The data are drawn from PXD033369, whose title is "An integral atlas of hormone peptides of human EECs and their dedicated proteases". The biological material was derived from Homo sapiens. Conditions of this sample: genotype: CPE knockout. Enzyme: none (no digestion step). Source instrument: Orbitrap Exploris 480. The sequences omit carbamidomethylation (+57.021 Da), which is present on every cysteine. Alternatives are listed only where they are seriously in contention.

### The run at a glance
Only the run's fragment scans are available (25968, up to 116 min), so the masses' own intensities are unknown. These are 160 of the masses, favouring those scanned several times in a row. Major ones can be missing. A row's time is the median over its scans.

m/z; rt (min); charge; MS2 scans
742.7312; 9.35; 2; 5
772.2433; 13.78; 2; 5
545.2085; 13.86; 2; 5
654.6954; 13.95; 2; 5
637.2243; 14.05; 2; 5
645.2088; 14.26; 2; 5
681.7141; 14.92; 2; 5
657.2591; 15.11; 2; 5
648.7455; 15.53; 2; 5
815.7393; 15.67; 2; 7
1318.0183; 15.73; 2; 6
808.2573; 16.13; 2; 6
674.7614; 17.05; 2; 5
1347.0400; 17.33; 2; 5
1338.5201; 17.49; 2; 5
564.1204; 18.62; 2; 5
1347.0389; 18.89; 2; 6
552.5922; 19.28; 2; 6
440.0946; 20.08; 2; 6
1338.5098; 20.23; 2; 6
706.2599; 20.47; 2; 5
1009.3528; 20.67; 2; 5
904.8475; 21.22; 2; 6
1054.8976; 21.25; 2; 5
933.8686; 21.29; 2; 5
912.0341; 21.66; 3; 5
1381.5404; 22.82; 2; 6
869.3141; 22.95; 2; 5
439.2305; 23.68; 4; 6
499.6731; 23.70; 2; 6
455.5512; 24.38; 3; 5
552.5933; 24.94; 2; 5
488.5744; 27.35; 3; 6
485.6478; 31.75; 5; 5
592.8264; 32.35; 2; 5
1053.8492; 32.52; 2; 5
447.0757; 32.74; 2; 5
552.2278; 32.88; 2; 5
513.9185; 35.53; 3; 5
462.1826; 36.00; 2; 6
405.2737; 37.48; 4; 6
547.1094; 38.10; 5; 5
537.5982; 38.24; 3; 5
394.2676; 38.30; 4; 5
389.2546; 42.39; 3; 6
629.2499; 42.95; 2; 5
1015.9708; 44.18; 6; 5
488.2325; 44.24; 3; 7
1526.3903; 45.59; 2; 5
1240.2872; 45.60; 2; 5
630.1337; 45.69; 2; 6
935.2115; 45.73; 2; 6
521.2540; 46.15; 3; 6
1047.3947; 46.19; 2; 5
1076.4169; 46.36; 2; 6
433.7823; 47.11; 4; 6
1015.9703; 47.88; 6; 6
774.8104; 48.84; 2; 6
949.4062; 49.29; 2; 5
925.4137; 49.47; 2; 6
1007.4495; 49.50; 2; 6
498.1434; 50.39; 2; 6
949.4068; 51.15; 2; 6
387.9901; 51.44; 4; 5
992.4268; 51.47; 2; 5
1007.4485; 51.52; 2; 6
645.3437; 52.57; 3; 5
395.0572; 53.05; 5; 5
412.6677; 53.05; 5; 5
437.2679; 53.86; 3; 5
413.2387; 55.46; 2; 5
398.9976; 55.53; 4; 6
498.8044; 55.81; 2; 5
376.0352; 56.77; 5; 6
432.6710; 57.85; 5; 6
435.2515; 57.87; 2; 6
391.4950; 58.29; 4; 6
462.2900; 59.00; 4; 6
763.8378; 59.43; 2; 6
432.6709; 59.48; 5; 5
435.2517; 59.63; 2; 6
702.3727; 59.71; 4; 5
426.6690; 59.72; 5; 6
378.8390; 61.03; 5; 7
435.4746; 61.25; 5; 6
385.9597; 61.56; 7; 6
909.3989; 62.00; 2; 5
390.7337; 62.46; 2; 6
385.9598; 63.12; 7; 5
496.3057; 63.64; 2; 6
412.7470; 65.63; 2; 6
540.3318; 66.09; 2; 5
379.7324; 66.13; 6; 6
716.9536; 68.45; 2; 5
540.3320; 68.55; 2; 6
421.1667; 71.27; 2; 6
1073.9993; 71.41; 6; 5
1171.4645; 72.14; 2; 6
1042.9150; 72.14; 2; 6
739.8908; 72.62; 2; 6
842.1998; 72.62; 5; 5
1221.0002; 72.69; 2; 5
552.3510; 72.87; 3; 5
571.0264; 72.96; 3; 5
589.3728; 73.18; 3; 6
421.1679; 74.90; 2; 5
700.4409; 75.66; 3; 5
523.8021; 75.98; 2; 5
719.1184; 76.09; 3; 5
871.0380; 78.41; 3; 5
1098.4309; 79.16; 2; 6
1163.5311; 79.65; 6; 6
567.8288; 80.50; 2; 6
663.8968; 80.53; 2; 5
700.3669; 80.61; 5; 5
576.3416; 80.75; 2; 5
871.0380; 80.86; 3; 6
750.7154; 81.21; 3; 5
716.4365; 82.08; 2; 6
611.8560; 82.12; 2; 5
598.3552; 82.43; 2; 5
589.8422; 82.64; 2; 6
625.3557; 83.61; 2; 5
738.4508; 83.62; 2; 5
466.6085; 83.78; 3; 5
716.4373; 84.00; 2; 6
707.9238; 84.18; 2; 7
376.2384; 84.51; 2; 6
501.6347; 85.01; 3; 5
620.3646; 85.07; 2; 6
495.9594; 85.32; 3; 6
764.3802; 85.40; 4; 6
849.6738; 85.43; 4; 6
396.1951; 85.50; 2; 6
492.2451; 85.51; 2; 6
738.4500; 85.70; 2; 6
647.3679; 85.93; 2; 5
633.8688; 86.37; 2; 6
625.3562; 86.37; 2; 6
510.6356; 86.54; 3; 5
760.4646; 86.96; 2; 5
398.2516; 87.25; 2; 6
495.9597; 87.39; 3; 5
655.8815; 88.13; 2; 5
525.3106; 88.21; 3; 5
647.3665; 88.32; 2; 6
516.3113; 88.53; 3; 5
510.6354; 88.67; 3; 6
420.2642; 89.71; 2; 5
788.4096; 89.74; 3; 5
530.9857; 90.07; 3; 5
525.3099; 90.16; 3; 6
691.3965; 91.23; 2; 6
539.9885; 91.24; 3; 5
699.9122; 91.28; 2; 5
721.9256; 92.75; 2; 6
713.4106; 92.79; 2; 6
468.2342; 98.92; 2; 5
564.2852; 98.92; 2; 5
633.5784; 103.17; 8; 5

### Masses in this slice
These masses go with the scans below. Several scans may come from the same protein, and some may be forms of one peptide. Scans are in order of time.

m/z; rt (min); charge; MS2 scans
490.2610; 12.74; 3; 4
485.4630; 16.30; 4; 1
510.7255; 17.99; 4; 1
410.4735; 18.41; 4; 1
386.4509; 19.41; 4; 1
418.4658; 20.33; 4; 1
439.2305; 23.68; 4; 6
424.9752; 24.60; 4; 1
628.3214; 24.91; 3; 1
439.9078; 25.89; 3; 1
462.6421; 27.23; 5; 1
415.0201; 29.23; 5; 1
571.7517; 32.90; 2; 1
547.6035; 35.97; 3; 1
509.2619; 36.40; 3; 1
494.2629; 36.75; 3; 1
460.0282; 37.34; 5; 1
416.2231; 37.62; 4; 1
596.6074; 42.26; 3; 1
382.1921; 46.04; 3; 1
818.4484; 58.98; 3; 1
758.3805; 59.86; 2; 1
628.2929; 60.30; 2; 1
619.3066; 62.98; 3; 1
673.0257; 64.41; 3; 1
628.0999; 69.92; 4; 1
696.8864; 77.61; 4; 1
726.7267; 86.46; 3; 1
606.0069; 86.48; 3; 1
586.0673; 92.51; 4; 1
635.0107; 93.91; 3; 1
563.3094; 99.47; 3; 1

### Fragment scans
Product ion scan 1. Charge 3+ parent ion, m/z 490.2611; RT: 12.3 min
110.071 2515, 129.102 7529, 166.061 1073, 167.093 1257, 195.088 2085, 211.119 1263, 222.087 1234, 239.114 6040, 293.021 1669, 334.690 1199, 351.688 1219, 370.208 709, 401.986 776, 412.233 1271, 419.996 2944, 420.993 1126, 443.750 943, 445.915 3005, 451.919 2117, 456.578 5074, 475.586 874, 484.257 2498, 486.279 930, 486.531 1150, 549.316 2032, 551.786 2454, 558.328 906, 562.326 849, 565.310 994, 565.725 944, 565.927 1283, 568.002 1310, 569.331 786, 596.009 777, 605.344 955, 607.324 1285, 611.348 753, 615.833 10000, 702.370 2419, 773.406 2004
Fragment assignments: y4 565.310 | y5 +H 702.370 | y5++ 351.688 | y6 +A 773.406 | y7++ +I 443.750 | y9++ +SE 551.786 | y10++ +K 615.833 | y11+++ +H 456.578 | b2 +TH 239.114 | y10-NH3++ 607.324 | a2 211.119 | p-H2O+++ 484.257 | internal-HRFK 569.331 | imm. H 110.071
Putative peptide: THKSEIAHRFKD (0.99)
Source protein: Albumin (ALB, P02769, Bos taurus), a common contaminant

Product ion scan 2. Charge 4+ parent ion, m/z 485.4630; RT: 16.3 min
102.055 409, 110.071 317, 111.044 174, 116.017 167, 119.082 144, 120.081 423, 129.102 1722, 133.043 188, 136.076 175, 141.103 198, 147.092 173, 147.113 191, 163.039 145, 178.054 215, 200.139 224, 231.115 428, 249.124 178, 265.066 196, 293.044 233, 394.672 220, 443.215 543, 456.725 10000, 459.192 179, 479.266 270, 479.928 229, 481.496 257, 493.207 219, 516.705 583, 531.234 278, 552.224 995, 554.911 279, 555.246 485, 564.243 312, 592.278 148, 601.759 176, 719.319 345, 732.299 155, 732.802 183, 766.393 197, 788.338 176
Fragment assignments: y1 +K 147.113 | y4 +GCE 493.207 | y5 +A 564.243 | y7 +SH 788.338 | y7++ 394.672 | y8++ +E 459.192 | y9++ +D 516.705 | y10++ +A 552.224 | y11++ +V 601.759 | y13++ +TC 732.299 | y14+++ +K 531.234 | y15+++ +A 554.911 | y1-H2O 129.102 | b6-H2O 719.319 | a1 102.055 | a2 249.124 | imm. H 110.071 | imm. F 120.081 | imm. C(cam) 133.043 | y15+++ 13C 555.246 | y13++ 13C 732.802
Putative peptide: EFAKTCVADESHAGCEK (0.99)
Source protein: Albumin (ALB, P02769, Bos taurus), a common contaminant

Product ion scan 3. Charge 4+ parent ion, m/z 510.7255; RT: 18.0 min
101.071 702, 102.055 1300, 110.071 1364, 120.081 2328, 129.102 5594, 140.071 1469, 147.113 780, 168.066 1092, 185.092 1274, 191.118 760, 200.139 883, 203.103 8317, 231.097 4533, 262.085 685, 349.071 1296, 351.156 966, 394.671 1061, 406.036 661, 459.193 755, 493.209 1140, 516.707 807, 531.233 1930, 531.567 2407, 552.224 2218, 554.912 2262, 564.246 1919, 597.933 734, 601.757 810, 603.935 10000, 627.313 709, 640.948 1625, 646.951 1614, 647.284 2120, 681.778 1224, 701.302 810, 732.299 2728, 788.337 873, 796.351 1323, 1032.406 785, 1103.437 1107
Relative to scan 2, the neutral mass is about 101.05 Da heavier. Recurring here: that scan's y7++, y8++, y9++, y10++, y11++, y13++, y14+++ and y15+++.
Fragment assignments: y1 +K 147.113 | y4 +GCE 493.209 | y5 +A 564.246 | y6 +H 701.302 | y6++ 351.156 | y7 +S 788.337 | y7++ 394.671 | y8++ +E 459.193 | y9 +D 1032.406 | y9++ 516.707 | y10 +A 1103.437 | y10++ 552.224 | y11++ +V 601.757 | y12++ +C 681.778 | y13++ +T 732.299 | y14++ +K 796.351 | y14+++ 531.233 | y15+++ +A 554.912 | y16+++ +F 603.935 | y17+++ +E 646.951 | b2 +TE 231.097 | y1-H2O 129.102 | a2 203.103 | internal-AK 200.139 | internal-TC 262.085 | imm. E 102.055 | imm. H 110.071 | imm. F 120.081 | y14+++ 13C 531.567 | y17+++ 13C 647.284
Putative peptide: TEFAKTCVADESHAGCEK (0.99)
Source protein: Albumin (ALB, P02769, Bos taurus), a common contaminant

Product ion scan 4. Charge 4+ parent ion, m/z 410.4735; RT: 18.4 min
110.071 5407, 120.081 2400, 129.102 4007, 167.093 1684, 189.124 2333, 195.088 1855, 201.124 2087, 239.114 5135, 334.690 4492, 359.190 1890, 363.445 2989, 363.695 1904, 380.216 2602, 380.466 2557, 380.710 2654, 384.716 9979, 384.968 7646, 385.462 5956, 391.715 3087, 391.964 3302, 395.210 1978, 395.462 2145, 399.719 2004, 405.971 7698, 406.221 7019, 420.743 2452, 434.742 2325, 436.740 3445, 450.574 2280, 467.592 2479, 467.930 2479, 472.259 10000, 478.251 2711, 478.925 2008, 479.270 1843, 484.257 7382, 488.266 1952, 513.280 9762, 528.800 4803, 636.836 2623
Relative to scan 1, the neutral mass is about 170.10 Da heavier. Shared peaks include scan 1's b2. Shifted by that mass, divided by the ion's charge: that scan's y5++ to 436.740 (y7++ here), y7++ to 528.800 (y9++ here), y9++ to 636.836 (y11++ here), y11+++ to 513.280 (y13+++ here).
Fragment assignments: y2 +LG 189.124 | y7++ 436.740 | y8++ +A 472.259 | y9++ +I 528.800 | y11++ +SE 636.836 | y12+++ +K 467.592 | y13+++ +H 513.280 | b2 +TH 239.114 | b12+++ 484.257 | p-H2O++++ 405.971 | p-NH3++++ 406.221 | imm. H 110.071 | imm. F 120.081 | y12+++ 13C 467.930
Putative peptide: THKSEIAHRFKDLG (0.99)
Source protein: Albumin (ALB, P02769, Bos taurus), a common contaminant

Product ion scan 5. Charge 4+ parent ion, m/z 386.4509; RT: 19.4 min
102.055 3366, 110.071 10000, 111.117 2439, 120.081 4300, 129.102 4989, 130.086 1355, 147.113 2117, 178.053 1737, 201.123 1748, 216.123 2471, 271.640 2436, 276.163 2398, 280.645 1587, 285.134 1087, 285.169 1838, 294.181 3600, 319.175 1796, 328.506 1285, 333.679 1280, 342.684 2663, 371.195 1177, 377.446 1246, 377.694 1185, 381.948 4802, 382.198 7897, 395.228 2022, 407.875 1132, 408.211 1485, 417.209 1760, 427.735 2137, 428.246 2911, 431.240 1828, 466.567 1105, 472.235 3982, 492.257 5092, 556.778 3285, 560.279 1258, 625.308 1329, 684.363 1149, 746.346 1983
Fragment assignments: y1 +K 147.113 | y2 +F 294.181 | y3 +H 431.240 | y3++ 216.123 | y4 +E 560.279 | y4++ 280.645 | y6 +GE 746.346 | b4++ 285.169 | b5 +D 684.363 | b5++ 342.684 | b7++ +LG 427.735 | b8++ +E 492.257 | b8+++ 328.506 | b9++ +E 556.778 | b10++ +H 625.308 | b10+++ 417.209 | y1-H2O 129.102 | y1-NH3 130.086 | y4-H2O++ 271.640 | b4-H2O++ 276.163 | b5-H2O++ 333.679 | p-H2O++++ 381.948 | p-NH3++++ 382.198 | internal-HF 285.134 | imm. E 102.055 | imm. H 110.071 | imm. F 120.081
Putative peptide: HRFKDLGEEHFK (0.98)
Source protein: Albumin (ALB, P02769, Bos taurus), a common contaminant

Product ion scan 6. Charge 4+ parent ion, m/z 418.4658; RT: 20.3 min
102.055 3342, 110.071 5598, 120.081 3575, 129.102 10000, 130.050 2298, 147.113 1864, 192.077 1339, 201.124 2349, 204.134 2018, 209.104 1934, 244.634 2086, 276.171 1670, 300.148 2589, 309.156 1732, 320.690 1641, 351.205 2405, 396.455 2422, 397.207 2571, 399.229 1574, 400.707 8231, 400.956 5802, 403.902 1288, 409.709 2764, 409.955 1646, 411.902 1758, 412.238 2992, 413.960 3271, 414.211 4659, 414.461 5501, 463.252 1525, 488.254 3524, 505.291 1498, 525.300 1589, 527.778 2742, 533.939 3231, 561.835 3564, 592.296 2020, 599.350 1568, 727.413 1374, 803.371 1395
Fragment assignments: y2 +KG 204.134 | y3 +F 351.205 | y4 +H 488.254 | y4++ 244.634 | y5++ +E 309.156 | y7 +GE 803.371 | y13+++ 533.939 | y13++++ 400.707 | b2 +AH 209.104 | b5++ +RFK 320.690 | b8++ +DLG 463.252 | b9++ +E 527.778 | b10++ +E 592.296 | y5-H2O++ 300.148 | p-H2O++++ 413.960 | p-NH3++++ 414.211 | imm. E 102.055 | imm. H 110.071 | imm. F 120.081 | y13++++ 13C 400.956 | p-NH3++++ 13C 414.461
Putative peptide: AHRFKDLGEEHFKG (0.99)
Source protein: Albumin (ALB, P02769, Bos taurus), a common contaminant

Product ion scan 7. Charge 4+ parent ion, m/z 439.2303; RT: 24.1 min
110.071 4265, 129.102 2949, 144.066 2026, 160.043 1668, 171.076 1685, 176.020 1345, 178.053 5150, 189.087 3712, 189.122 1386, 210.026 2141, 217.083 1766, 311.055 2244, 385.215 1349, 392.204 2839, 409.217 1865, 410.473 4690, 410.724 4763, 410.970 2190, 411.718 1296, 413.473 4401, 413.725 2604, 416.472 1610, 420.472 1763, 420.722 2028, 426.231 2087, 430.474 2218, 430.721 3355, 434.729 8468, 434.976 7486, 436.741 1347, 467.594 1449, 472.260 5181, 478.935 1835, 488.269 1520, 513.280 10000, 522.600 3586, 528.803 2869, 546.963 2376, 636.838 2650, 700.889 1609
Against scan 4, the neutral mass is about 115.03 Da heavier. Recurring here: scan 4's y2, y7++, y8++, y9++, y11++, y12+++ and y13+++. Moved by the same mass, divided by the ion's charge: scan 4's b12+++ to 522.600 (b13+++ here).
Fragment assignments: y2 +LG 189.122 | y7++ 436.741 | y8++ +A 472.260 | y9++ +I 528.803 | y11++ +SE 636.838 | y12++ +K 700.889 | y12+++ 467.594 | y13+++ +H 513.280 | y13++++ 385.215 | y14+++ +T 546.963 | y14++++ 410.473 | b2 +DT 217.083 | b13+++ 522.600 | a2 189.087 | p-H2O++++ 434.729 | p-NH3++++ 434.976 | imm. H 110.071 | y14++++ 13C 410.724
Putative peptide: DTHKSEIAHRFKDLG (0.99)
Source protein: Albumin (ALB, P02769, Bos taurus), a common contaminant

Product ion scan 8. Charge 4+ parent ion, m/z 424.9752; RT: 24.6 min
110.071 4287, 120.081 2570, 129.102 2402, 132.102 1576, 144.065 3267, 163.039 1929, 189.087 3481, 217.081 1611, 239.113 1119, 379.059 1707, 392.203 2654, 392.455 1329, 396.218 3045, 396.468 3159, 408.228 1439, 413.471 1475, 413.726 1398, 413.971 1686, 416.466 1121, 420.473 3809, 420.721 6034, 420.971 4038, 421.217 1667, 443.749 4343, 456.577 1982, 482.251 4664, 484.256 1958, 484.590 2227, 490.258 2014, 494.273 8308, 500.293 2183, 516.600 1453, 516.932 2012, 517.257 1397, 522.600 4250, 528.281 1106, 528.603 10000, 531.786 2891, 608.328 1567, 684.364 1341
Relative to scan 7, this peptide measures about 57.02 Da lighter. Recurring here: that scan's b2 and b13+++. Moved by the same mass, divided by the ion's charge: scan 7's y2 to 132.102 (y1 here), y7++ to 408.228 (y6++ here), y8++ to 443.749 (y7++ here), y9++ to 500.293 (y8++ here), y11++ to 608.328 (y10++ here).
Fragment assignments: y1 +L 132.102 | y6++ 408.228 | y7++ +A 443.749 | y8++ +I 500.293 | y10++ +SE 608.328 | y12+++ +HK 494.273 | y13++++ +T 396.218 | b2 +DT 217.081 | b12+++ 484.256 | b13+++ +D 522.600 | a2 189.087 | p-H2O++++ 420.473 | p-NH3++++ 420.721 | internal-TH 239.113 | imm. H 110.071 | imm. F 120.081 | y13++++ 13C 396.468 | p-NH3++++ 13C 420.971 | b12+++ 13C 484.590
Putative peptide: DTHKSEIAHRFKDL (0.99)
Source protein: Albumin (ALB, P02769, Bos taurus), a common contaminant

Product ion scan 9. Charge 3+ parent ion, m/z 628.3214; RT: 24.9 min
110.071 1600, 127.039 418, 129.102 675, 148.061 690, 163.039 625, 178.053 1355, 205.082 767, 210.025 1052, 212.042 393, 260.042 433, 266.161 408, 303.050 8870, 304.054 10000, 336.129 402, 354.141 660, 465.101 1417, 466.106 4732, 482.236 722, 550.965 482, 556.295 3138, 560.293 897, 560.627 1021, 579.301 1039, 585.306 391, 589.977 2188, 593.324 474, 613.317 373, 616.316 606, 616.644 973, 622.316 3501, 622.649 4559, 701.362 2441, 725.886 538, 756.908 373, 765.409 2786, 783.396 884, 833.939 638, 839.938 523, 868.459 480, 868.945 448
Relative to scan 7, the neutral mass is about 129.05 Da heavier. Moved by the same mass, divided by the ion's charge: scan 7's y9++ to 593.324 (y10++ here), y11++ to 701.362 (y12++ here), y12++ to 765.409 (y13++ here), y13+++ to 556.295 (y14+++ here), y14+++ to 589.977 (y15+++ here).
Fragment assignments: y1 +E 148.061 | y2 +G 205.082 | y10++ 593.324 | y12++ +SE 701.362 | y13++ +K 765.409 | y14++ +H 833.939 | y14+++ 556.295 | y15+++ +T 589.977 | b3 +DTH 354.141 | b4 +K 482.236 | b12++ 725.886 | b13++ +D 783.396 | b14++ +L 839.938 | b3-H2O 336.129 | b10-H2O++ 579.301 | p-H2O+++ 622.316 | p-NH3+++ 622.649 | imm. H 110.071
Putative peptide: DTHKSEIAHRFKDLGE (0.99)
Source protein: Albumin (ALB, P02769, Bos taurus), a common contaminant

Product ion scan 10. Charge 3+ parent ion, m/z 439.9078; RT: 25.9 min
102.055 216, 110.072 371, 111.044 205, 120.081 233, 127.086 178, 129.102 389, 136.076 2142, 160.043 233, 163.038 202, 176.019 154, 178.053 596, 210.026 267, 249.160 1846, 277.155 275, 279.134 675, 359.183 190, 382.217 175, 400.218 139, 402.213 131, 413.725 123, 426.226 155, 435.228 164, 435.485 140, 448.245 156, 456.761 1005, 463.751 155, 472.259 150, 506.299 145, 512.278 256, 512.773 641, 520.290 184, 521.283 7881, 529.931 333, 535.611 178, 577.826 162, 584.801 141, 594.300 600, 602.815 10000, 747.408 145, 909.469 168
Fragment assignments: y2 +PY 279.134 | y6++ 400.218 | y7++ +I 456.761 | y8++ +E 521.283 | y9++ +Y 602.815 | y9+++ 402.213 | b2 +LY 277.155 | b8++ 520.290 | y7-NH3++ 448.245 | y8-H2O++ 512.278 | y8-NH3++ 512.773 | y9-NH3++ 594.300 | a2 249.160 | imm. E 102.055 | imm. H 110.072 | imm. Y 136.076
Putative peptide: LYEIARRHPY (0.99)
Source protein: Albumin (ALB, P02769, Bos taurus), a common contaminant

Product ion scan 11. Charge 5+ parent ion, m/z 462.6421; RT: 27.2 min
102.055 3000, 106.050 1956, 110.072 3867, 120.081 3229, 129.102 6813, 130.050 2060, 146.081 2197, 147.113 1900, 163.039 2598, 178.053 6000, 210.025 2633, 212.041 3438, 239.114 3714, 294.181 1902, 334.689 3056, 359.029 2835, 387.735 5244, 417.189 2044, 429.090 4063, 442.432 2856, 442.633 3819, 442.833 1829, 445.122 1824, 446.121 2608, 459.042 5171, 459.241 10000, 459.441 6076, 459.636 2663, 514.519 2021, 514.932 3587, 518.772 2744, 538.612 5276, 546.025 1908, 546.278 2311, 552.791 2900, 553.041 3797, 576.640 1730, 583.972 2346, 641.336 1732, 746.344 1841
Against scan 5, the neutral mass is about 766.40 Da heavier. Shared peaks include scan 5's y1, y2 and y6. Shifted by that mass, divided by the ion's charge: that scan's b8+++ to 583.972 (b15+++ here).
Fragment assignments: y1 +K 147.113 | y2 +F 294.181 | y6 746.344 | y12+++ 514.932 | y13+++ +A 538.612 | y18^5 442.432 | b2 +TH 239.114 | b15+++ 583.972 | y1-H2O 129.102 | p-H2O^5 459.042 | p-NH3^5 459.241 | imm. E 102.055 | imm. H 110.072 | imm. F 120.081 | y18^5 13C 442.633 | y18^5 13C2 442.833 | p-NH3^5 13C 459.441
Putative peptide: THKSEIAHRFKDLGEEHFK (0.90)
Source protein: Albumin (ALB, P02769, Bos taurus), a common contaminant

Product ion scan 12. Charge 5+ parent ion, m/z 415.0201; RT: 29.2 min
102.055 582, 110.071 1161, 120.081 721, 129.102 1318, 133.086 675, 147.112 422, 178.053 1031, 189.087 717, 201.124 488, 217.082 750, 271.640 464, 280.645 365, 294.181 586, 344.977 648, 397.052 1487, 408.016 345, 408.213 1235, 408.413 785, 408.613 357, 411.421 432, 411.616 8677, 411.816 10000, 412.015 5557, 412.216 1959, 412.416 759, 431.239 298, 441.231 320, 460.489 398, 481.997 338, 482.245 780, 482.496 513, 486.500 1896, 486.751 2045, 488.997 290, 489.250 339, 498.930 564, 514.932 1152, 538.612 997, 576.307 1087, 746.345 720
Relative to scan 11, the neutral mass is about 238.11 Da lighter. Shared peaks include that scan's y1, y2, y6, y12+++ and y13+++.
Fragment assignments: y1 +K 147.112 | y2 +F 294.181 | y3 +H 431.239 | y4++ +E 280.645 | y6 +GE 746.345 | y12+++ 514.932 | y13+++ +A 538.612 | y14+++ +I 576.307 | y1-H2O 129.102 | y4-H2O++ 271.640 | b4-NH3 441.231 | p-H2O^5 411.421 | p-NH3^5 411.616 | imm. E 102.055 | imm. H 110.071 | imm. F 120.081 | p-NH3^5 13C 411.816 | p-NH3^5 13C2 412.015 | p-NH3^5 13C3 412.216
Putative peptide: KSEIAHRFKDLGEEHFK (0.99)
Source protein: Albumin (ALB, P02769, Bos taurus), a common contaminant

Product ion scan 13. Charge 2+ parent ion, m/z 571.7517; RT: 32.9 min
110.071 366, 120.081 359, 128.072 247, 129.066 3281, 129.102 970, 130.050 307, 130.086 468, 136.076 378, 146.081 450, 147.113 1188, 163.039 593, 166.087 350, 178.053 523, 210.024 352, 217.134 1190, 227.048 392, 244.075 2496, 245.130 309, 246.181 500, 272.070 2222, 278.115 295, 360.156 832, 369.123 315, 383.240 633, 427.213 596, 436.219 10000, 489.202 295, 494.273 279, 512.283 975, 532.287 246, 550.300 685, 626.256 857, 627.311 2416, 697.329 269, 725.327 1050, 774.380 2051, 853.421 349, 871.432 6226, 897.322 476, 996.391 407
Fragment assignments: y1 +K 147.113 | y2 +V 246.181 | y3 +H 383.240 | y4 +E 512.283 | y5 +D 627.311 | y6 +F 774.380 | y7 +P 871.432 | y7++ 436.219 | b2 +[Gln->pyro-Glu]-QC 272.070 | b3 +P 369.123 | b7 897.322 | b8 +V 996.391 | y1-H2O 129.102 | y1-NH3 130.086 | y4-H2O 494.273 | y7-H2O 853.421 | y7-H2O++ 427.213 | a2 244.075 | internal-PF-CO 217.134 | internal-PF 245.130 | internal-PFD 360.156 | internal-PFDE 489.202 | internal-PFDEH 626.256 | internal-PFDEHV 725.327 | imm. H 110.071 | imm. F 120.081
Putative peptide: [Gln->pyro-Glu]-QCPFDEHVK (0.99)
Source protein: Albumin (ALB, P02769, Bos taurus), a common contaminant

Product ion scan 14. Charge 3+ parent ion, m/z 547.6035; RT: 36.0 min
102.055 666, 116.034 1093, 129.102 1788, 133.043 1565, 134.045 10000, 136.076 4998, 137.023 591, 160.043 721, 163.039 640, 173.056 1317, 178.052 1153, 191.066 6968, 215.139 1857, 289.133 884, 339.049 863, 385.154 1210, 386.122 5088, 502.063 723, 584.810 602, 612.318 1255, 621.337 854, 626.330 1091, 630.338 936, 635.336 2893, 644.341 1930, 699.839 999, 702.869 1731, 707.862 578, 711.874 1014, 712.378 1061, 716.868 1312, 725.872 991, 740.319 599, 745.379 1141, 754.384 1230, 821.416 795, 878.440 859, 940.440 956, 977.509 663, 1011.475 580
Fragment assignments: y1 +D 134.045 | y2 +G 191.066 | y6 740.319 | y8 +SL 940.440 | y9 +A 1011.475 | y12++ +CKV 699.839 | b11++ 644.341 | b12++ +Y 725.872 | b13++ +G 754.384 | y1-H2O 116.034 | y2-H2O 173.056 | b3-H2O 385.154 | b5-H2O 612.318 | b10-H2O++ 584.810 | b11-H2O++ 635.336 | b12-H2O++ 716.868 | b13-H2O++ 745.379 | a1 102.055 | a2 215.139 | internal-CK 289.133 | imm. C(cam) 133.043 | imm. Y 136.076
Putative peptide: ELCKVASLRETYGD (0.99)
Source protein: Albumin (ALB, P02769, Bos taurus), a common contaminant

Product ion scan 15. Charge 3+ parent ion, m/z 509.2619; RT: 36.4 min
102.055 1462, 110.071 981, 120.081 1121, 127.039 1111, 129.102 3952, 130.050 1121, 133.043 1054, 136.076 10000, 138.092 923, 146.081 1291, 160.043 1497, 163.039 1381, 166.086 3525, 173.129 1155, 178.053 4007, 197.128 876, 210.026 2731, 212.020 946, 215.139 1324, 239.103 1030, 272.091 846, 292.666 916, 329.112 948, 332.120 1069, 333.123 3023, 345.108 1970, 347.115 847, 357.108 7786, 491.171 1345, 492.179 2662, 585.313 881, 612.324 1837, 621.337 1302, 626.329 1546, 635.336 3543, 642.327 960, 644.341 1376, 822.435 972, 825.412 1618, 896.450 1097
Compared with scan 14, the neutral mass is about 115.02 Da lighter. The peaks in common include that scan's b11++. Moved by the same mass, divided by the ion's charge: that scan's y8 to 825.412 (y7 here), y9 to 896.450 (y8 here), y12++ to 642.327 (y11++ here).
Fragment assignments: y2 +YG 239.103 | y7 825.412 | y8 +A 896.450 | y11++ +CKV 642.327 | b11++ 644.341 | b5-H2O 612.324 | b11-H2O++ 635.336 | a1 102.055 | a2 215.139 | imm. C(cam) 133.043 | imm. Y 136.076
Putative peptide: ELCKVASLRETYG (0.90)
Source protein: Albumin (ALB, P02769, Bos taurus), a common contaminant

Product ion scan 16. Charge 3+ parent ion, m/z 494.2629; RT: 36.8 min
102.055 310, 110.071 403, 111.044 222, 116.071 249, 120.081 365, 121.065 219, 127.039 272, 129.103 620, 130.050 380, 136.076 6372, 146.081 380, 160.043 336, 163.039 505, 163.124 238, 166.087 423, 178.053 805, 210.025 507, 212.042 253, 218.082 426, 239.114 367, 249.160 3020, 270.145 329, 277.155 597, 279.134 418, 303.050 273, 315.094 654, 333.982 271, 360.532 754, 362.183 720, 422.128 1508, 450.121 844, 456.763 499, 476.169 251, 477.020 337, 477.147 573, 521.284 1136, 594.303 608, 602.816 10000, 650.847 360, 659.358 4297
Compared with scan 10, this peptide measures about 163.07 Da heavier. The peaks in common include scan 10's y2, y7++, y8++ and y9++.
Fragment assignments: y2 +PY 279.134 | y7++ 456.763 | y8++ +E 521.284 | y9++ +Y 602.816 | y10++ +L 659.358 | b2 +YL 277.155 | y9-NH3++ 594.303 | y10-NH3++ 650.847 | a2 249.160 | imm. E 102.055 | imm. H 110.071 | imm. Y 136.076
Putative peptide: YLYEIARRHPY (0.99)
Source protein: Albumin (ALB, P02769, Bos taurus), a common contaminant

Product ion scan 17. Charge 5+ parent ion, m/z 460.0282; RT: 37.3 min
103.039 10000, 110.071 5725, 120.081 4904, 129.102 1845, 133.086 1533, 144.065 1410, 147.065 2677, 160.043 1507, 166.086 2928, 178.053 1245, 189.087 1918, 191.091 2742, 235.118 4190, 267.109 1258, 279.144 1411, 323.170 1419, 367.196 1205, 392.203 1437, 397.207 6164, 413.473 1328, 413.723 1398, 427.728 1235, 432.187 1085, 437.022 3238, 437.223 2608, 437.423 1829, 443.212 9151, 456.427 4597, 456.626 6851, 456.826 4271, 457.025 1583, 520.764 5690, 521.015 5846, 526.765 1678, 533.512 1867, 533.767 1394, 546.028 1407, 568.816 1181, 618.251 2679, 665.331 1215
Fragment assignments: y1 +F 166.086 | y3 +EH 432.187 | y5 +GE 618.251 | y18^5 437.022 | b17+++ 665.331 | a2 189.087 | p-H2O^5 456.427 | p-NH3^5 456.626 | imm. H 110.071 | imm. F 120.081 | y18^5 13C 437.223 | y18^5 13C2 437.423 | p-NH3^5 13C 456.826 | p-NH3^5 13C2 457.025
Putative peptide: DTHKSEIAHRFKDLGEEHF (0.60) or something else (0.40)
Source protein: Albumin (ALB, P02769, Bos taurus), a common contaminant, if the peptide is right

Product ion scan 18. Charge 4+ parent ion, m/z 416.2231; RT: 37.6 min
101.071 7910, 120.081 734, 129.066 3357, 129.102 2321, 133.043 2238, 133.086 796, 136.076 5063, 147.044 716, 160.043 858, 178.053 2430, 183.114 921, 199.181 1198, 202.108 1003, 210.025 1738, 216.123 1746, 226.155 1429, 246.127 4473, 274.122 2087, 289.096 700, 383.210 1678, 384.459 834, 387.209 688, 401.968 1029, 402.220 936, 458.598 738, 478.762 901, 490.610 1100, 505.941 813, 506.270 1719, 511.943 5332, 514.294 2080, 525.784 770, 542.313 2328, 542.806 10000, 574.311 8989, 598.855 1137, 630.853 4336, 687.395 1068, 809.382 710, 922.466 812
Fragment assignments: y6 809.382 | y7 +I 922.466 | y8++ +K 525.784 | y9++ +P 574.311 | y9+++ 383.210 | y10++ +L 630.853 | y11++ +L 687.395 | y11+++ 458.598 | y12+++ +C 511.943 | y13++++ +A 401.968 | b2 +GA 129.066 | b3 +C 289.096 | y1-H2O 129.102 | y9-CH4SO++ 542.313 | y10-CH4SO++ 598.855 | a2 101.071 | internal-PK 226.155 | internal-CL-CO 246.127 | internal-CL 274.122 | internal-CLL 387.209 | imm. C(cam) 133.043 | y13++++ 13C 402.220
Putative peptide: GACLLPKIETM[Oxidation]REK (0.99)
Source protein: Albumin (ALB, P02769, Bos taurus), a common contaminant

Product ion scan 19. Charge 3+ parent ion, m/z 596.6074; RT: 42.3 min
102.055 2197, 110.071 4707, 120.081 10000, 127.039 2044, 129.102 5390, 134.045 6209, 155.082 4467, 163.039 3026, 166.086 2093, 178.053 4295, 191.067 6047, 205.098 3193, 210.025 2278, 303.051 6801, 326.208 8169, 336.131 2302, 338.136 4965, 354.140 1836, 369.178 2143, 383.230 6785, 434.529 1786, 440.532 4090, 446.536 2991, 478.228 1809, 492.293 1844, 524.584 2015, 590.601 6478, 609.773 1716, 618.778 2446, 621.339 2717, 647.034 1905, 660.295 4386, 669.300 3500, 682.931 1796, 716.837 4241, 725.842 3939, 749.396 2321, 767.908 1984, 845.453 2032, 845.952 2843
Fragment assignments: y1 +D 134.045 | y2 +G 191.067 | y3 +F 338.136 | y14+++ 524.584 | b3 +ESH 354.140 | b11++ 618.778 | b12++ +T 669.300 | b13++ +L 725.842 | b3-H2O 336.131 | b11-H2O++ 609.773 | b12-H2O++ 660.295 | b13-H2O++ 716.837 | a1 102.055 | p-H2O+++ 590.601 | internal-FG 205.098 | imm. H 110.071 | imm. F 120.081
Putative peptide: ESHAGCEKSLHTLFGD (0.90)
Source protein: Albumin (ALB, P02769, Bos taurus), a common contaminant

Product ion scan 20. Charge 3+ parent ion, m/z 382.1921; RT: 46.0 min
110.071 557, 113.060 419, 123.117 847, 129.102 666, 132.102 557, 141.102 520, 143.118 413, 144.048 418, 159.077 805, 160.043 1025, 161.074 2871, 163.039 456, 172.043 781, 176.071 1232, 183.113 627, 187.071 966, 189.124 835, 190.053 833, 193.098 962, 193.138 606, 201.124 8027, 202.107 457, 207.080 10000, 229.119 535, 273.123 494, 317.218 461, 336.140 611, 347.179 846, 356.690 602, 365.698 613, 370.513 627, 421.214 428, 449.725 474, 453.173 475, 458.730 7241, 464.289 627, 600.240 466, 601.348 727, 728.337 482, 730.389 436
Fragment assignments: y1 +L 132.102 | y2 +G 189.124 | y3 +K 317.218 | y4 +F 464.289 | y5 +H 601.348 | y6 +E 730.389 | y6++ 365.698 | y8++ +GE 458.730 | b2 +DL 229.119 | y6-H2O++ 356.690 | y7-H2O++ 421.214 | y8-H2O++ 449.725 | a2 201.124 | internal-GE-CO 159.077 | internal-GE 187.071 | internal-GEEH 453.173 | imm. H 110.071
Putative peptide: DLGEEHFKGL (0.99)
Source protein: Albumin (ALB, P02769, Bos taurus), a common contaminant

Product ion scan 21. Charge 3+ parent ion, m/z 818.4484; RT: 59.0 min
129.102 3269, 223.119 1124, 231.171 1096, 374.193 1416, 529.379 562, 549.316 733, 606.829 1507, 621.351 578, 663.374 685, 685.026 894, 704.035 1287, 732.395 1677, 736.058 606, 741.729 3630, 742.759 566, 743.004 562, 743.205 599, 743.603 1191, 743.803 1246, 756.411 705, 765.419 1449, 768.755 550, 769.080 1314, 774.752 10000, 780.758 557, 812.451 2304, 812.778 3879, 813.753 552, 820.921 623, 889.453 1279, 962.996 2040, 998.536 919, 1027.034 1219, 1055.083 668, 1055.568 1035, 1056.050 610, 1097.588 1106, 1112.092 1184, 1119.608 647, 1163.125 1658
Fragment assignments: y2 +VL 231.171 | y5 +KGL 529.379 | y11++ 621.351 | y17++ 998.536 | y18++ +I 1055.083 | y19++ +E 1119.608 | y20++ +S 1163.125 | b9++ 549.316 | b10++ +D 606.829 | b11++ +L 663.374 | b13++ +GE 756.411 | b14++ +E 820.921 | b15++ +H 889.453 | b16++ +F 962.996 | b17++ +K 1027.034 | b19++ +GL 1112.092 | p-H2O+++ 812.451 | p-NH3+++ 812.778
Putative peptide: KSEIAHRFKDLGEEHFKGLVL (0.99)
Source protein: Albumin (ALB, P02769, Bos taurus), a common contaminant

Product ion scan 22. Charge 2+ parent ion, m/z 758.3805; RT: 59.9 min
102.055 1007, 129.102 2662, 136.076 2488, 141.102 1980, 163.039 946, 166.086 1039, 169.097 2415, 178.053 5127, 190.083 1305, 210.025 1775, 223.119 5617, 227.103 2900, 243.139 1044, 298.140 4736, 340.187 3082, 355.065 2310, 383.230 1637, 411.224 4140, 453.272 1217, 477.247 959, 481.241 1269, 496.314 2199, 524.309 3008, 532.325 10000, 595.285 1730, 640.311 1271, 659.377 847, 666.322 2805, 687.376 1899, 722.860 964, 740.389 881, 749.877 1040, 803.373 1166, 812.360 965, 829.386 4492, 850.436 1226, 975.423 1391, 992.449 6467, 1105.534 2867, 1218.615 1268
Fragment assignments: y2 +NG 190.083 | y4 +KY 481.241 | y5 +N 595.285 | y6 +A 666.322 | y7 +Y 829.386 | y8 +Y 992.449 | y9 +L 1105.534 | y10 +L 1218.615 | y12++ +PE 722.860 | b2 +AP 169.097 | b3 +E 298.140 | b4 +L 411.224 | b5 +L 524.309 | b6 +Y 687.376 | b7 +Y 850.436 | y7-NH3 812.360 | y8-NH3 975.423 | a2 141.102 | a4 383.230 | a5 496.314 | a6 659.377 | internal-PE 227.103 | internal-PEL 340.187 | internal-PELL 453.272 | internal-YANK 477.247 | imm. E 102.055 | imm. Y 136.076
Putative peptide: APELLYYANKYNG (0.99)
Source protein: Albumin (ALB, P02769, Bos taurus), a common contaminant

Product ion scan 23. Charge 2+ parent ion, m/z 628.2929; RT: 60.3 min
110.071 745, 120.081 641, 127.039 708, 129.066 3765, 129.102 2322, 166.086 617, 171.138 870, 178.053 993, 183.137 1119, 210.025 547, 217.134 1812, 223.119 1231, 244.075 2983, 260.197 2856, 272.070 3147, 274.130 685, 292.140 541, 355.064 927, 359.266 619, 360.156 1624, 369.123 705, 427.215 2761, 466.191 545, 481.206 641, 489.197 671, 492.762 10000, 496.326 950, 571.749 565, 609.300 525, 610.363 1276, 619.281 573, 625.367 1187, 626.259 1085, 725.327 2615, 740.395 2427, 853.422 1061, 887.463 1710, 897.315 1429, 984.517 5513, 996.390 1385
Against scan 13, this peptide measures about 113.08 Da heavier. Shared peaks include scan 13's b2, b3, b7 and b8. Moved by the same mass: that scan's y1 to 260.197 (y2 here), y2 to 359.266 (y3 here), y3 to 496.326 (y4 here), y4 to 625.367 (y5 here), y5 to 740.395 (y6 here).
Fragment assignments: y2 +KL 260.197 | y3 +V 359.266 | y4 +H 496.326 | y5 +E 625.367 | y6 +D 740.395 | y7 +F 887.463 | y8 +P 984.517 | y8++ 492.762 | b2 +[Gln->pyro-Glu]-QC 272.070 | b3 +P 369.123 | b7 897.315 | b8 +V 996.390 | a2 244.075 | internal-PFD 360.156 | internal-DEHV 481.206 | internal-PFDE 489.197 | internal-PFDEH 626.259 | internal-PFDEHV 725.327 | imm. H 110.071 | imm. F 120.081
Putative peptide: [Gln->pyro-Glu]-QCPFDEHVKL (0.99)
Source protein: Albumin (ALB, P02769, Bos taurus), a common contaminant

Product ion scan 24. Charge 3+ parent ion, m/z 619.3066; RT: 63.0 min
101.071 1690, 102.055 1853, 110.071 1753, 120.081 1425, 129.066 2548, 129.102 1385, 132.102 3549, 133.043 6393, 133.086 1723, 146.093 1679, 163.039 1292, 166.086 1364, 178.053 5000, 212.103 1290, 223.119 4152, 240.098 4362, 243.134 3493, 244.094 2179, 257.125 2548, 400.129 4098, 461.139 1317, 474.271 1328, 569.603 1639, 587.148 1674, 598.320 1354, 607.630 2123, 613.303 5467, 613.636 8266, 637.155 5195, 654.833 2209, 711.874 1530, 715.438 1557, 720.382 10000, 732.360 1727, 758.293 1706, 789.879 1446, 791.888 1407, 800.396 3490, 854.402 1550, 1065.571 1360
Fragment assignments: y1 +L 132.102 | y6 715.438 | y10++ 598.320 | y12++ +PF 720.382 | y13++ +C 800.396 | b2 +QQ 257.125 | y2-H2O 243.134 | y12-NH3++ 711.874 | y13-NH3++ 791.888 | b2-NH3 240.098 | b3-NH3 400.129 | b6-H2O 758.293 | b12-H2O++ 732.360 | b13-NH3++ 789.879 | b14-NH3++ 854.402 | a1 101.071 | p-H2O+++ 613.303 | p-NH3+++ 613.636 | internal-NE 244.094 | imm. E 102.055 | imm. H 110.071 | imm. F 120.081 | imm. C(cam) 133.043
Putative peptide: QQCPFDEHVKLVNEL (0.90)
Source protein: Albumin (ALB, P02769, Bos taurus), a common contaminant

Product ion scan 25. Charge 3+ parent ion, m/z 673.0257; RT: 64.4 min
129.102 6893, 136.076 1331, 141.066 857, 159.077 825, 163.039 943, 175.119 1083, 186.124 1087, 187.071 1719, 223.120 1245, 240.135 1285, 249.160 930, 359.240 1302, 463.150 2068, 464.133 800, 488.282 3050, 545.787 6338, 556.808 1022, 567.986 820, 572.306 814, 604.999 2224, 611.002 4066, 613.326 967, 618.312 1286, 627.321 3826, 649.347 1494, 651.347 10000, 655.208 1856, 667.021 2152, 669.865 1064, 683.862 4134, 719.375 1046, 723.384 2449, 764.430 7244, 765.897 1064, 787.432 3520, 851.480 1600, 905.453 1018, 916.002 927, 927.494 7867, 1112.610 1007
Fragment assignments: y1 +R 175.119 | y3 +IA 359.240 | y4 +E 488.282 | y5 +Y 651.347 | y6 +L 764.430 | y7 +Y 927.494 | y9 +GK 1112.610 | y9++ 556.808 | y11++ +FW 723.384 | y12++ +K 787.432 | y13++ +K 851.480 | y13+++ 567.986 | y14++ +E 916.002 | y14+++ 611.002 | y15+++ +D 649.347 | b2 +AD 187.071 | b5 +EKK 572.306 | b6 +F 719.375 | b7 +W 905.453 | b9++ +GK 545.787 | b10++ +Y 627.321 | b11++ +L 683.862 | b10-H2O++ 618.312 | a2 159.077 | p-H2O+++ 667.021 | internal-GK 186.124 | imm. Y 136.076
Putative peptide: ADEKKFWGKYLYEIAR (0.99)
Source protein: Albumin (ALB, P02769, Bos taurus), a common contaminant

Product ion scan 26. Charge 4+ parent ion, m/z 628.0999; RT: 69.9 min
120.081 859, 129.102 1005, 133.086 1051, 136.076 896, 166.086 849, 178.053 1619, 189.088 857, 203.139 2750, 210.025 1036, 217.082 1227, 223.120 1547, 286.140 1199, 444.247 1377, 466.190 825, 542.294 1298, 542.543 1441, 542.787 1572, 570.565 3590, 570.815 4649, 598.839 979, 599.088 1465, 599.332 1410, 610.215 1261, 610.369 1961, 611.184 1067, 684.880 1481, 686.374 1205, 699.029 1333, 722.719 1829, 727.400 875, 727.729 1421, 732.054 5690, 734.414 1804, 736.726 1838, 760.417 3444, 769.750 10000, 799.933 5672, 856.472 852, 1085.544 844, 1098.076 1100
Fragment assignments: y2 +IA 203.139 | y19+++ 727.400 | b2 +SE 217.082 | b9++ 542.787 | b10++ +L 599.332 | b18+++ 699.029 | b19+++ +V 732.054 | b20+++ +L 769.750 | a2 189.088 | internal-DLG 286.140 | imm. F 120.081 | y19+++ 13C 727.729
Putative peptide: SEIAHRFKDLGEEHFKGLVLIA (0.90)
Source protein: Albumin (ALB, P02769, Bos taurus), a common contaminant

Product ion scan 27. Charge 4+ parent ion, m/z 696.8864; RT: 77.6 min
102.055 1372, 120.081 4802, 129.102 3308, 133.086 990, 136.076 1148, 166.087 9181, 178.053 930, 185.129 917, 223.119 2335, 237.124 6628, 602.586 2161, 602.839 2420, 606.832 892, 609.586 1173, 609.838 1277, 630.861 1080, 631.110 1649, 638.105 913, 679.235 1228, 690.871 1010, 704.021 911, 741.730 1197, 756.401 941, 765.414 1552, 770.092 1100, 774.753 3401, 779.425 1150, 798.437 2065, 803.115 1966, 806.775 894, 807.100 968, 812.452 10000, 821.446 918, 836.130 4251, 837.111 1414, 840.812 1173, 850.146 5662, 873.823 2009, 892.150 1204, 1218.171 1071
Fragment assignments: y1 +F 166.087 | y2 +A 237.124 | b10++ 606.832 | b13++ +LGE 756.401 | b19+++ 741.730 | b20+++ +V 774.753 | b21++ +L 1218.171 | b21+++ 812.452 | b22+++ +I 850.146 | b23+++ +A 873.823 | internal-IA 185.129 | imm. E 102.055 | imm. F 120.081
Putative peptide: KSEIAHRFKDLGEEHFKGLVLIAF (0.90)
Source protein: Albumin (ALB, P02769, Bos taurus), a common contaminant

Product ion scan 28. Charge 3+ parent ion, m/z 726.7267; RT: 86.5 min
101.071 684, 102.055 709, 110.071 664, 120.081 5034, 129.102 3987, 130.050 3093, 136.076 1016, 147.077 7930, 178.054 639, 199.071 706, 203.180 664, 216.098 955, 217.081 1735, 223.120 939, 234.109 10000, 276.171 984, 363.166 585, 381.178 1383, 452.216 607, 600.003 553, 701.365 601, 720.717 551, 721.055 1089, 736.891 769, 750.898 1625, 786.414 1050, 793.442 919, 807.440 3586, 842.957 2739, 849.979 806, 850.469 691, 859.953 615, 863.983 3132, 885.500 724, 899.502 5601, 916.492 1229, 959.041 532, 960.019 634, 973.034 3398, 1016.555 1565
Fragment assignments: y1 +Q 147.077 | y2 +S 234.109 | y3 +F 381.178 | y4 +A 452.216 | b2 +FK 276.171 | b12++ 701.365 | b13++ +V 750.898 | b14++ +L 807.440 | b15++ +I 863.983 | b16++ +A 899.502 | b17++ +F 973.034 | b18++ +S 1016.555 | y1-NH3 130.050 | y2-H2O 216.098 | y2-NH3 217.081 | y3-H2O 363.166 | p-H2O+++ 720.717 | p-NH3+++ 721.055 | imm. Q 101.071 | imm. E 102.055 | imm. H 110.071 | imm. F 120.081
Putative peptide: FKDLGEEHFKGLVLIAFSQ (0.90)
Source protein: Albumin (ALB, P02769, Bos taurus), a common contaminant

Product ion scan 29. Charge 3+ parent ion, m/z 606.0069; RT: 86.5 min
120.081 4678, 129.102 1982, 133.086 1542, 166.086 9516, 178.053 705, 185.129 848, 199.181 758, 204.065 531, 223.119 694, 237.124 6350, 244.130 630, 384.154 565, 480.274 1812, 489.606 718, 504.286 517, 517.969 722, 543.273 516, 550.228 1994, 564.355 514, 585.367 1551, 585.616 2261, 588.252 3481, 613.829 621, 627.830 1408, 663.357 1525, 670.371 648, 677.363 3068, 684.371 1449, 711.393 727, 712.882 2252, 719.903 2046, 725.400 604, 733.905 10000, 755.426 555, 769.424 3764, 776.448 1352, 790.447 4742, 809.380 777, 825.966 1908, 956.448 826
Relative to scan 27, this peptide measures about 968.52 Da lighter. Recurring here: that scan's y1 and y2. Shifted by that mass, divided by the ion's charge: that scan's b21++ to 733.905 (b13++ here).
Fragment assignments: y1 +F 166.086 | y2 +A 237.124 | b2 +KD 244.130 | b5 +LGE 543.273 | b7 +EH 809.380 | b8 +F 956.448 | b11++ +KGL 627.830 | b12++ +V 677.363 | b13++ +L 733.905 | b14++ +I 790.447 | b15++ +A 825.966 | internal-IA 185.129 | imm. F 120.081
Putative peptide: KDLGEEHFKGLVLIAF (0.99)
Source protein: Albumin (ALB, P02769, Bos taurus), a common contaminant

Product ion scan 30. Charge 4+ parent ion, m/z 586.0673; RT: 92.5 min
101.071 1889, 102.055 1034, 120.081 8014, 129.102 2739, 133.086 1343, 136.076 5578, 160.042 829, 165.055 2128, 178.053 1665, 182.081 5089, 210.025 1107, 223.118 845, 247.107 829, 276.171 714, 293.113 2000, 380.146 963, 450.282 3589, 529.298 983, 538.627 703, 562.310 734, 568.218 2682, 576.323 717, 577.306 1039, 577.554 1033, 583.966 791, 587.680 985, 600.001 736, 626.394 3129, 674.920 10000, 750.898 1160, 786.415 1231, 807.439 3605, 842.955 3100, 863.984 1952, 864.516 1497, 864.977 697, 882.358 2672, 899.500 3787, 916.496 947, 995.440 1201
Relative to scan 28, the neutral mass is about 163.08 Da heavier. Shared peaks include scan 28's b2, b13++, b14++, b15++ and b16++.
Fragment assignments: y1 +Y 182.081 | b2 +FK 276.171 | b13++ 750.898 | b14++ +L 807.439 | b14+++ 538.627 | b15++ +I 863.984 | b15+++ 576.323 | b16++ +A 899.500 | b16+++ 600.001 | y2-NH3 293.113 | y3-NH3 380.146 | imm. Q 101.071 | imm. E 102.055 | imm. F 120.081 | imm. Y 136.076
Putative peptide: FKDLGEEHFKGLVLIAFSQY (0.90)
Source protein: Albumin (ALB, P02769, Bos taurus), a common contaminant

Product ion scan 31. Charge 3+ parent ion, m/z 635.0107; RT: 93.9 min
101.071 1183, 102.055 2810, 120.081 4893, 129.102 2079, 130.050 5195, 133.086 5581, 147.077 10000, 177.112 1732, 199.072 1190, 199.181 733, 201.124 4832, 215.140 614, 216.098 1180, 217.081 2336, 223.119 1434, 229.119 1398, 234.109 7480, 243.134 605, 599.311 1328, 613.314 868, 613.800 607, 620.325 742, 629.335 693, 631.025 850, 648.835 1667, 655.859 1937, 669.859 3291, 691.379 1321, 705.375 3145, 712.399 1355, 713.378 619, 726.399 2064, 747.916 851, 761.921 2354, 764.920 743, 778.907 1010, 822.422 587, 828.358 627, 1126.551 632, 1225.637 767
Relative to scan 28, this peptide measures about 275.15 Da lighter. Shared peaks include that scan's y1 and y2. Moved by the same mass, divided by the ion's charge: scan 28's b13++ to 613.314 (b11++ here), b14++ to 669.859 (b12++ here), b15++ to 726.399 (b13++ here), b16++ to 761.921 (b14++ here).
Fragment assignments: y1 +Q 147.077 | y2 +S 234.109 | b2 +DL 229.119 | b7 828.358 | b10 +KGL 1126.551 | b11 +V 1225.637 | b11++ 613.314 | b12++ +L 669.859 | b13++ +I 726.399 | b14++ +A 761.921 | y1-NH3 130.050 | y2-H2O 216.098 | y2-NH3 217.081 | a2 201.124 | p-NH3+++ 629.335 | imm. Q 101.071 | imm. E 102.055 | imm. F 120.081
Putative peptide: DLGEEHFKGLVLIAFSQ (0.90)
Source protein: Albumin (ALB, P02769, Bos taurus), a common contaminant

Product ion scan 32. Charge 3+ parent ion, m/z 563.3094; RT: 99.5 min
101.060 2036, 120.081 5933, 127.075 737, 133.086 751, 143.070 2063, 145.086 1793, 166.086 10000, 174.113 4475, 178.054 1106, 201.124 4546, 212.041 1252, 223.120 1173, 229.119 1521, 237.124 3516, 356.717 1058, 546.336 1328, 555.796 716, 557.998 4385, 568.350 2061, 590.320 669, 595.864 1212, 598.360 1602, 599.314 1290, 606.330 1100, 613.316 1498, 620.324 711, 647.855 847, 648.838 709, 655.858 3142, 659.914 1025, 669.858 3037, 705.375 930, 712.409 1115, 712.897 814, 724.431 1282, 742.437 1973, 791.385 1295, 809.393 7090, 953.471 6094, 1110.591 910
Compared with scan 29, the neutral mass is about 128.09 Da lighter. The peaks in common include that scan's y1 and y2. Moved by the same mass, divided by the ion's charge: that scan's b12++ to 613.316 (b11++ here), b13++ to 669.858 (b12++ here).
Fragment assignments: y1 +F 166.086 | y2 +A 237.124 | b2 +DL 229.119 | b11++ 613.316 | b12++ +L 669.858 | a2 201.124 | imm. F 120.081
Putative peptide: DLGEEHFKGLVLIAF (0.90)
Source protein: Albumin (ALB, P02769, Bos taurus), a common contaminant

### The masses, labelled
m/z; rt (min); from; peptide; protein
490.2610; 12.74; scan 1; THKSEIAHRFKD; ALB of Bos taurus, a contaminant
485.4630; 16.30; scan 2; EFAKTCVADESHAGCEK; ALB of Bos taurus, a contaminant
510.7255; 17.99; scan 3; TEFAKTCVADESHAGCEK; ALB of Bos taurus, a contaminant
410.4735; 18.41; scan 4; THKSEIAHRFKDLG; ALB of Bos taurus, a contaminant
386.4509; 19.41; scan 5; HRFKDLGEEHFK; ALB of Bos taurus, a contaminant
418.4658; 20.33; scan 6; AHRFKDLGEEHFKG; ALB of Bos taurus, a contaminant
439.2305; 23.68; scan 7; DTHKSEIAHRFKDLG; ALB of Bos taurus, a contaminant
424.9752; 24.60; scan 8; DTHKSEIAHRFKDL; ALB of Bos taurus, a contaminant
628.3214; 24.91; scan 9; DTHKSEIAHRFKDLGE; ALB of Bos taurus, a contaminant
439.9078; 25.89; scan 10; LYEIARRHPY; ALB of Bos taurus, a contaminant
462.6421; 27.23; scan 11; THKSEIAHRFKDLGEEHFK; ALB of Bos taurus, a contaminant
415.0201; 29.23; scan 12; KSEIAHRFKDLGEEHFK; ALB of Bos taurus, a contaminant
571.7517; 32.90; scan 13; [Gln->pyro-Glu]-QCPFDEHVK; ALB of Bos taurus, a contaminant
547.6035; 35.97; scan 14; ELCKVASLRETYGD; ALB of Bos taurus, a contaminant
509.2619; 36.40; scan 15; ELCKVASLRETYG; ALB of Bos taurus, a contaminant
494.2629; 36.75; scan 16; YLYEIARRHPY; ALB of Bos taurus, a contaminant
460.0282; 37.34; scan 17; DTHKSEIAHRFKDLGEEHF (uncertain); ALB of Bos taurus, a contaminant, if the peptide is right
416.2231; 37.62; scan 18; GACLLPKIETM[Oxidation]REK; ALB of Bos taurus, a contaminant
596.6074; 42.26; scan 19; ESHAGCEKSLHTLFGD; ALB of Bos taurus, a contaminant
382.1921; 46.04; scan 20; DLGEEHFKGL; ALB of Bos taurus, a contaminant
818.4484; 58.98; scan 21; KSEIAHRFKDLGEEHFKGLVL; ALB of Bos taurus, a contaminant
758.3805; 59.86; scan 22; APELLYYANKYNG; ALB of Bos taurus, a contaminant
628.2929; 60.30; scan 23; [Gln->pyro-Glu]-QCPFDEHVKL; ALB of Bos taurus, a contaminant
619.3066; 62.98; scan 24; QQCPFDEHVKLVNEL; ALB of Bos taurus, a contaminant
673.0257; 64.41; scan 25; ADEKKFWGKYLYEIAR; ALB of Bos taurus, a contaminant
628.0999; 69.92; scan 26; SEIAHRFKDLGEEHFKGLVLIA; ALB of Bos taurus, a contaminant
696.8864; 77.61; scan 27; KSEIAHRFKDLGEEHFKGLVLIAF; ALB of Bos taurus, a contaminant
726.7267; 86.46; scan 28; FKDLGEEHFKGLVLIAFSQ; ALB of Bos taurus, a contaminant
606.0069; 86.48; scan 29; KDLGEEHFKGLVLIAF; ALB of Bos taurus, a contaminant
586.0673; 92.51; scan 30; FKDLGEEHFKGLVLIAFSQY; ALB of Bos taurus, a contaminant
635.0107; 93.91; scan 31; DLGEEHFKGLVLIAFSQ; ALB of Bos taurus, a contaminant
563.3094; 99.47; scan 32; DLGEEHFKGLVLIAF; ALB of Bos taurus, a contaminant

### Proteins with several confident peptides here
- Scans 1, 2, 3, 4, 5, 6, 7, 8, 9, 10, 11, 12, 13, 14, 15, 16, 18, 19, 20, 21, 22, 23, 24, 25, 26, 27, 28, 29, 30, 31 and 32: 31 peptides of Albumin (ALB, P02769, Bos taurus), a common contaminant. These scans cover residues 25-54, 56-110, 152-171, 174-186 and 198-211 of its 607 residues. Scan 17 may belong here too.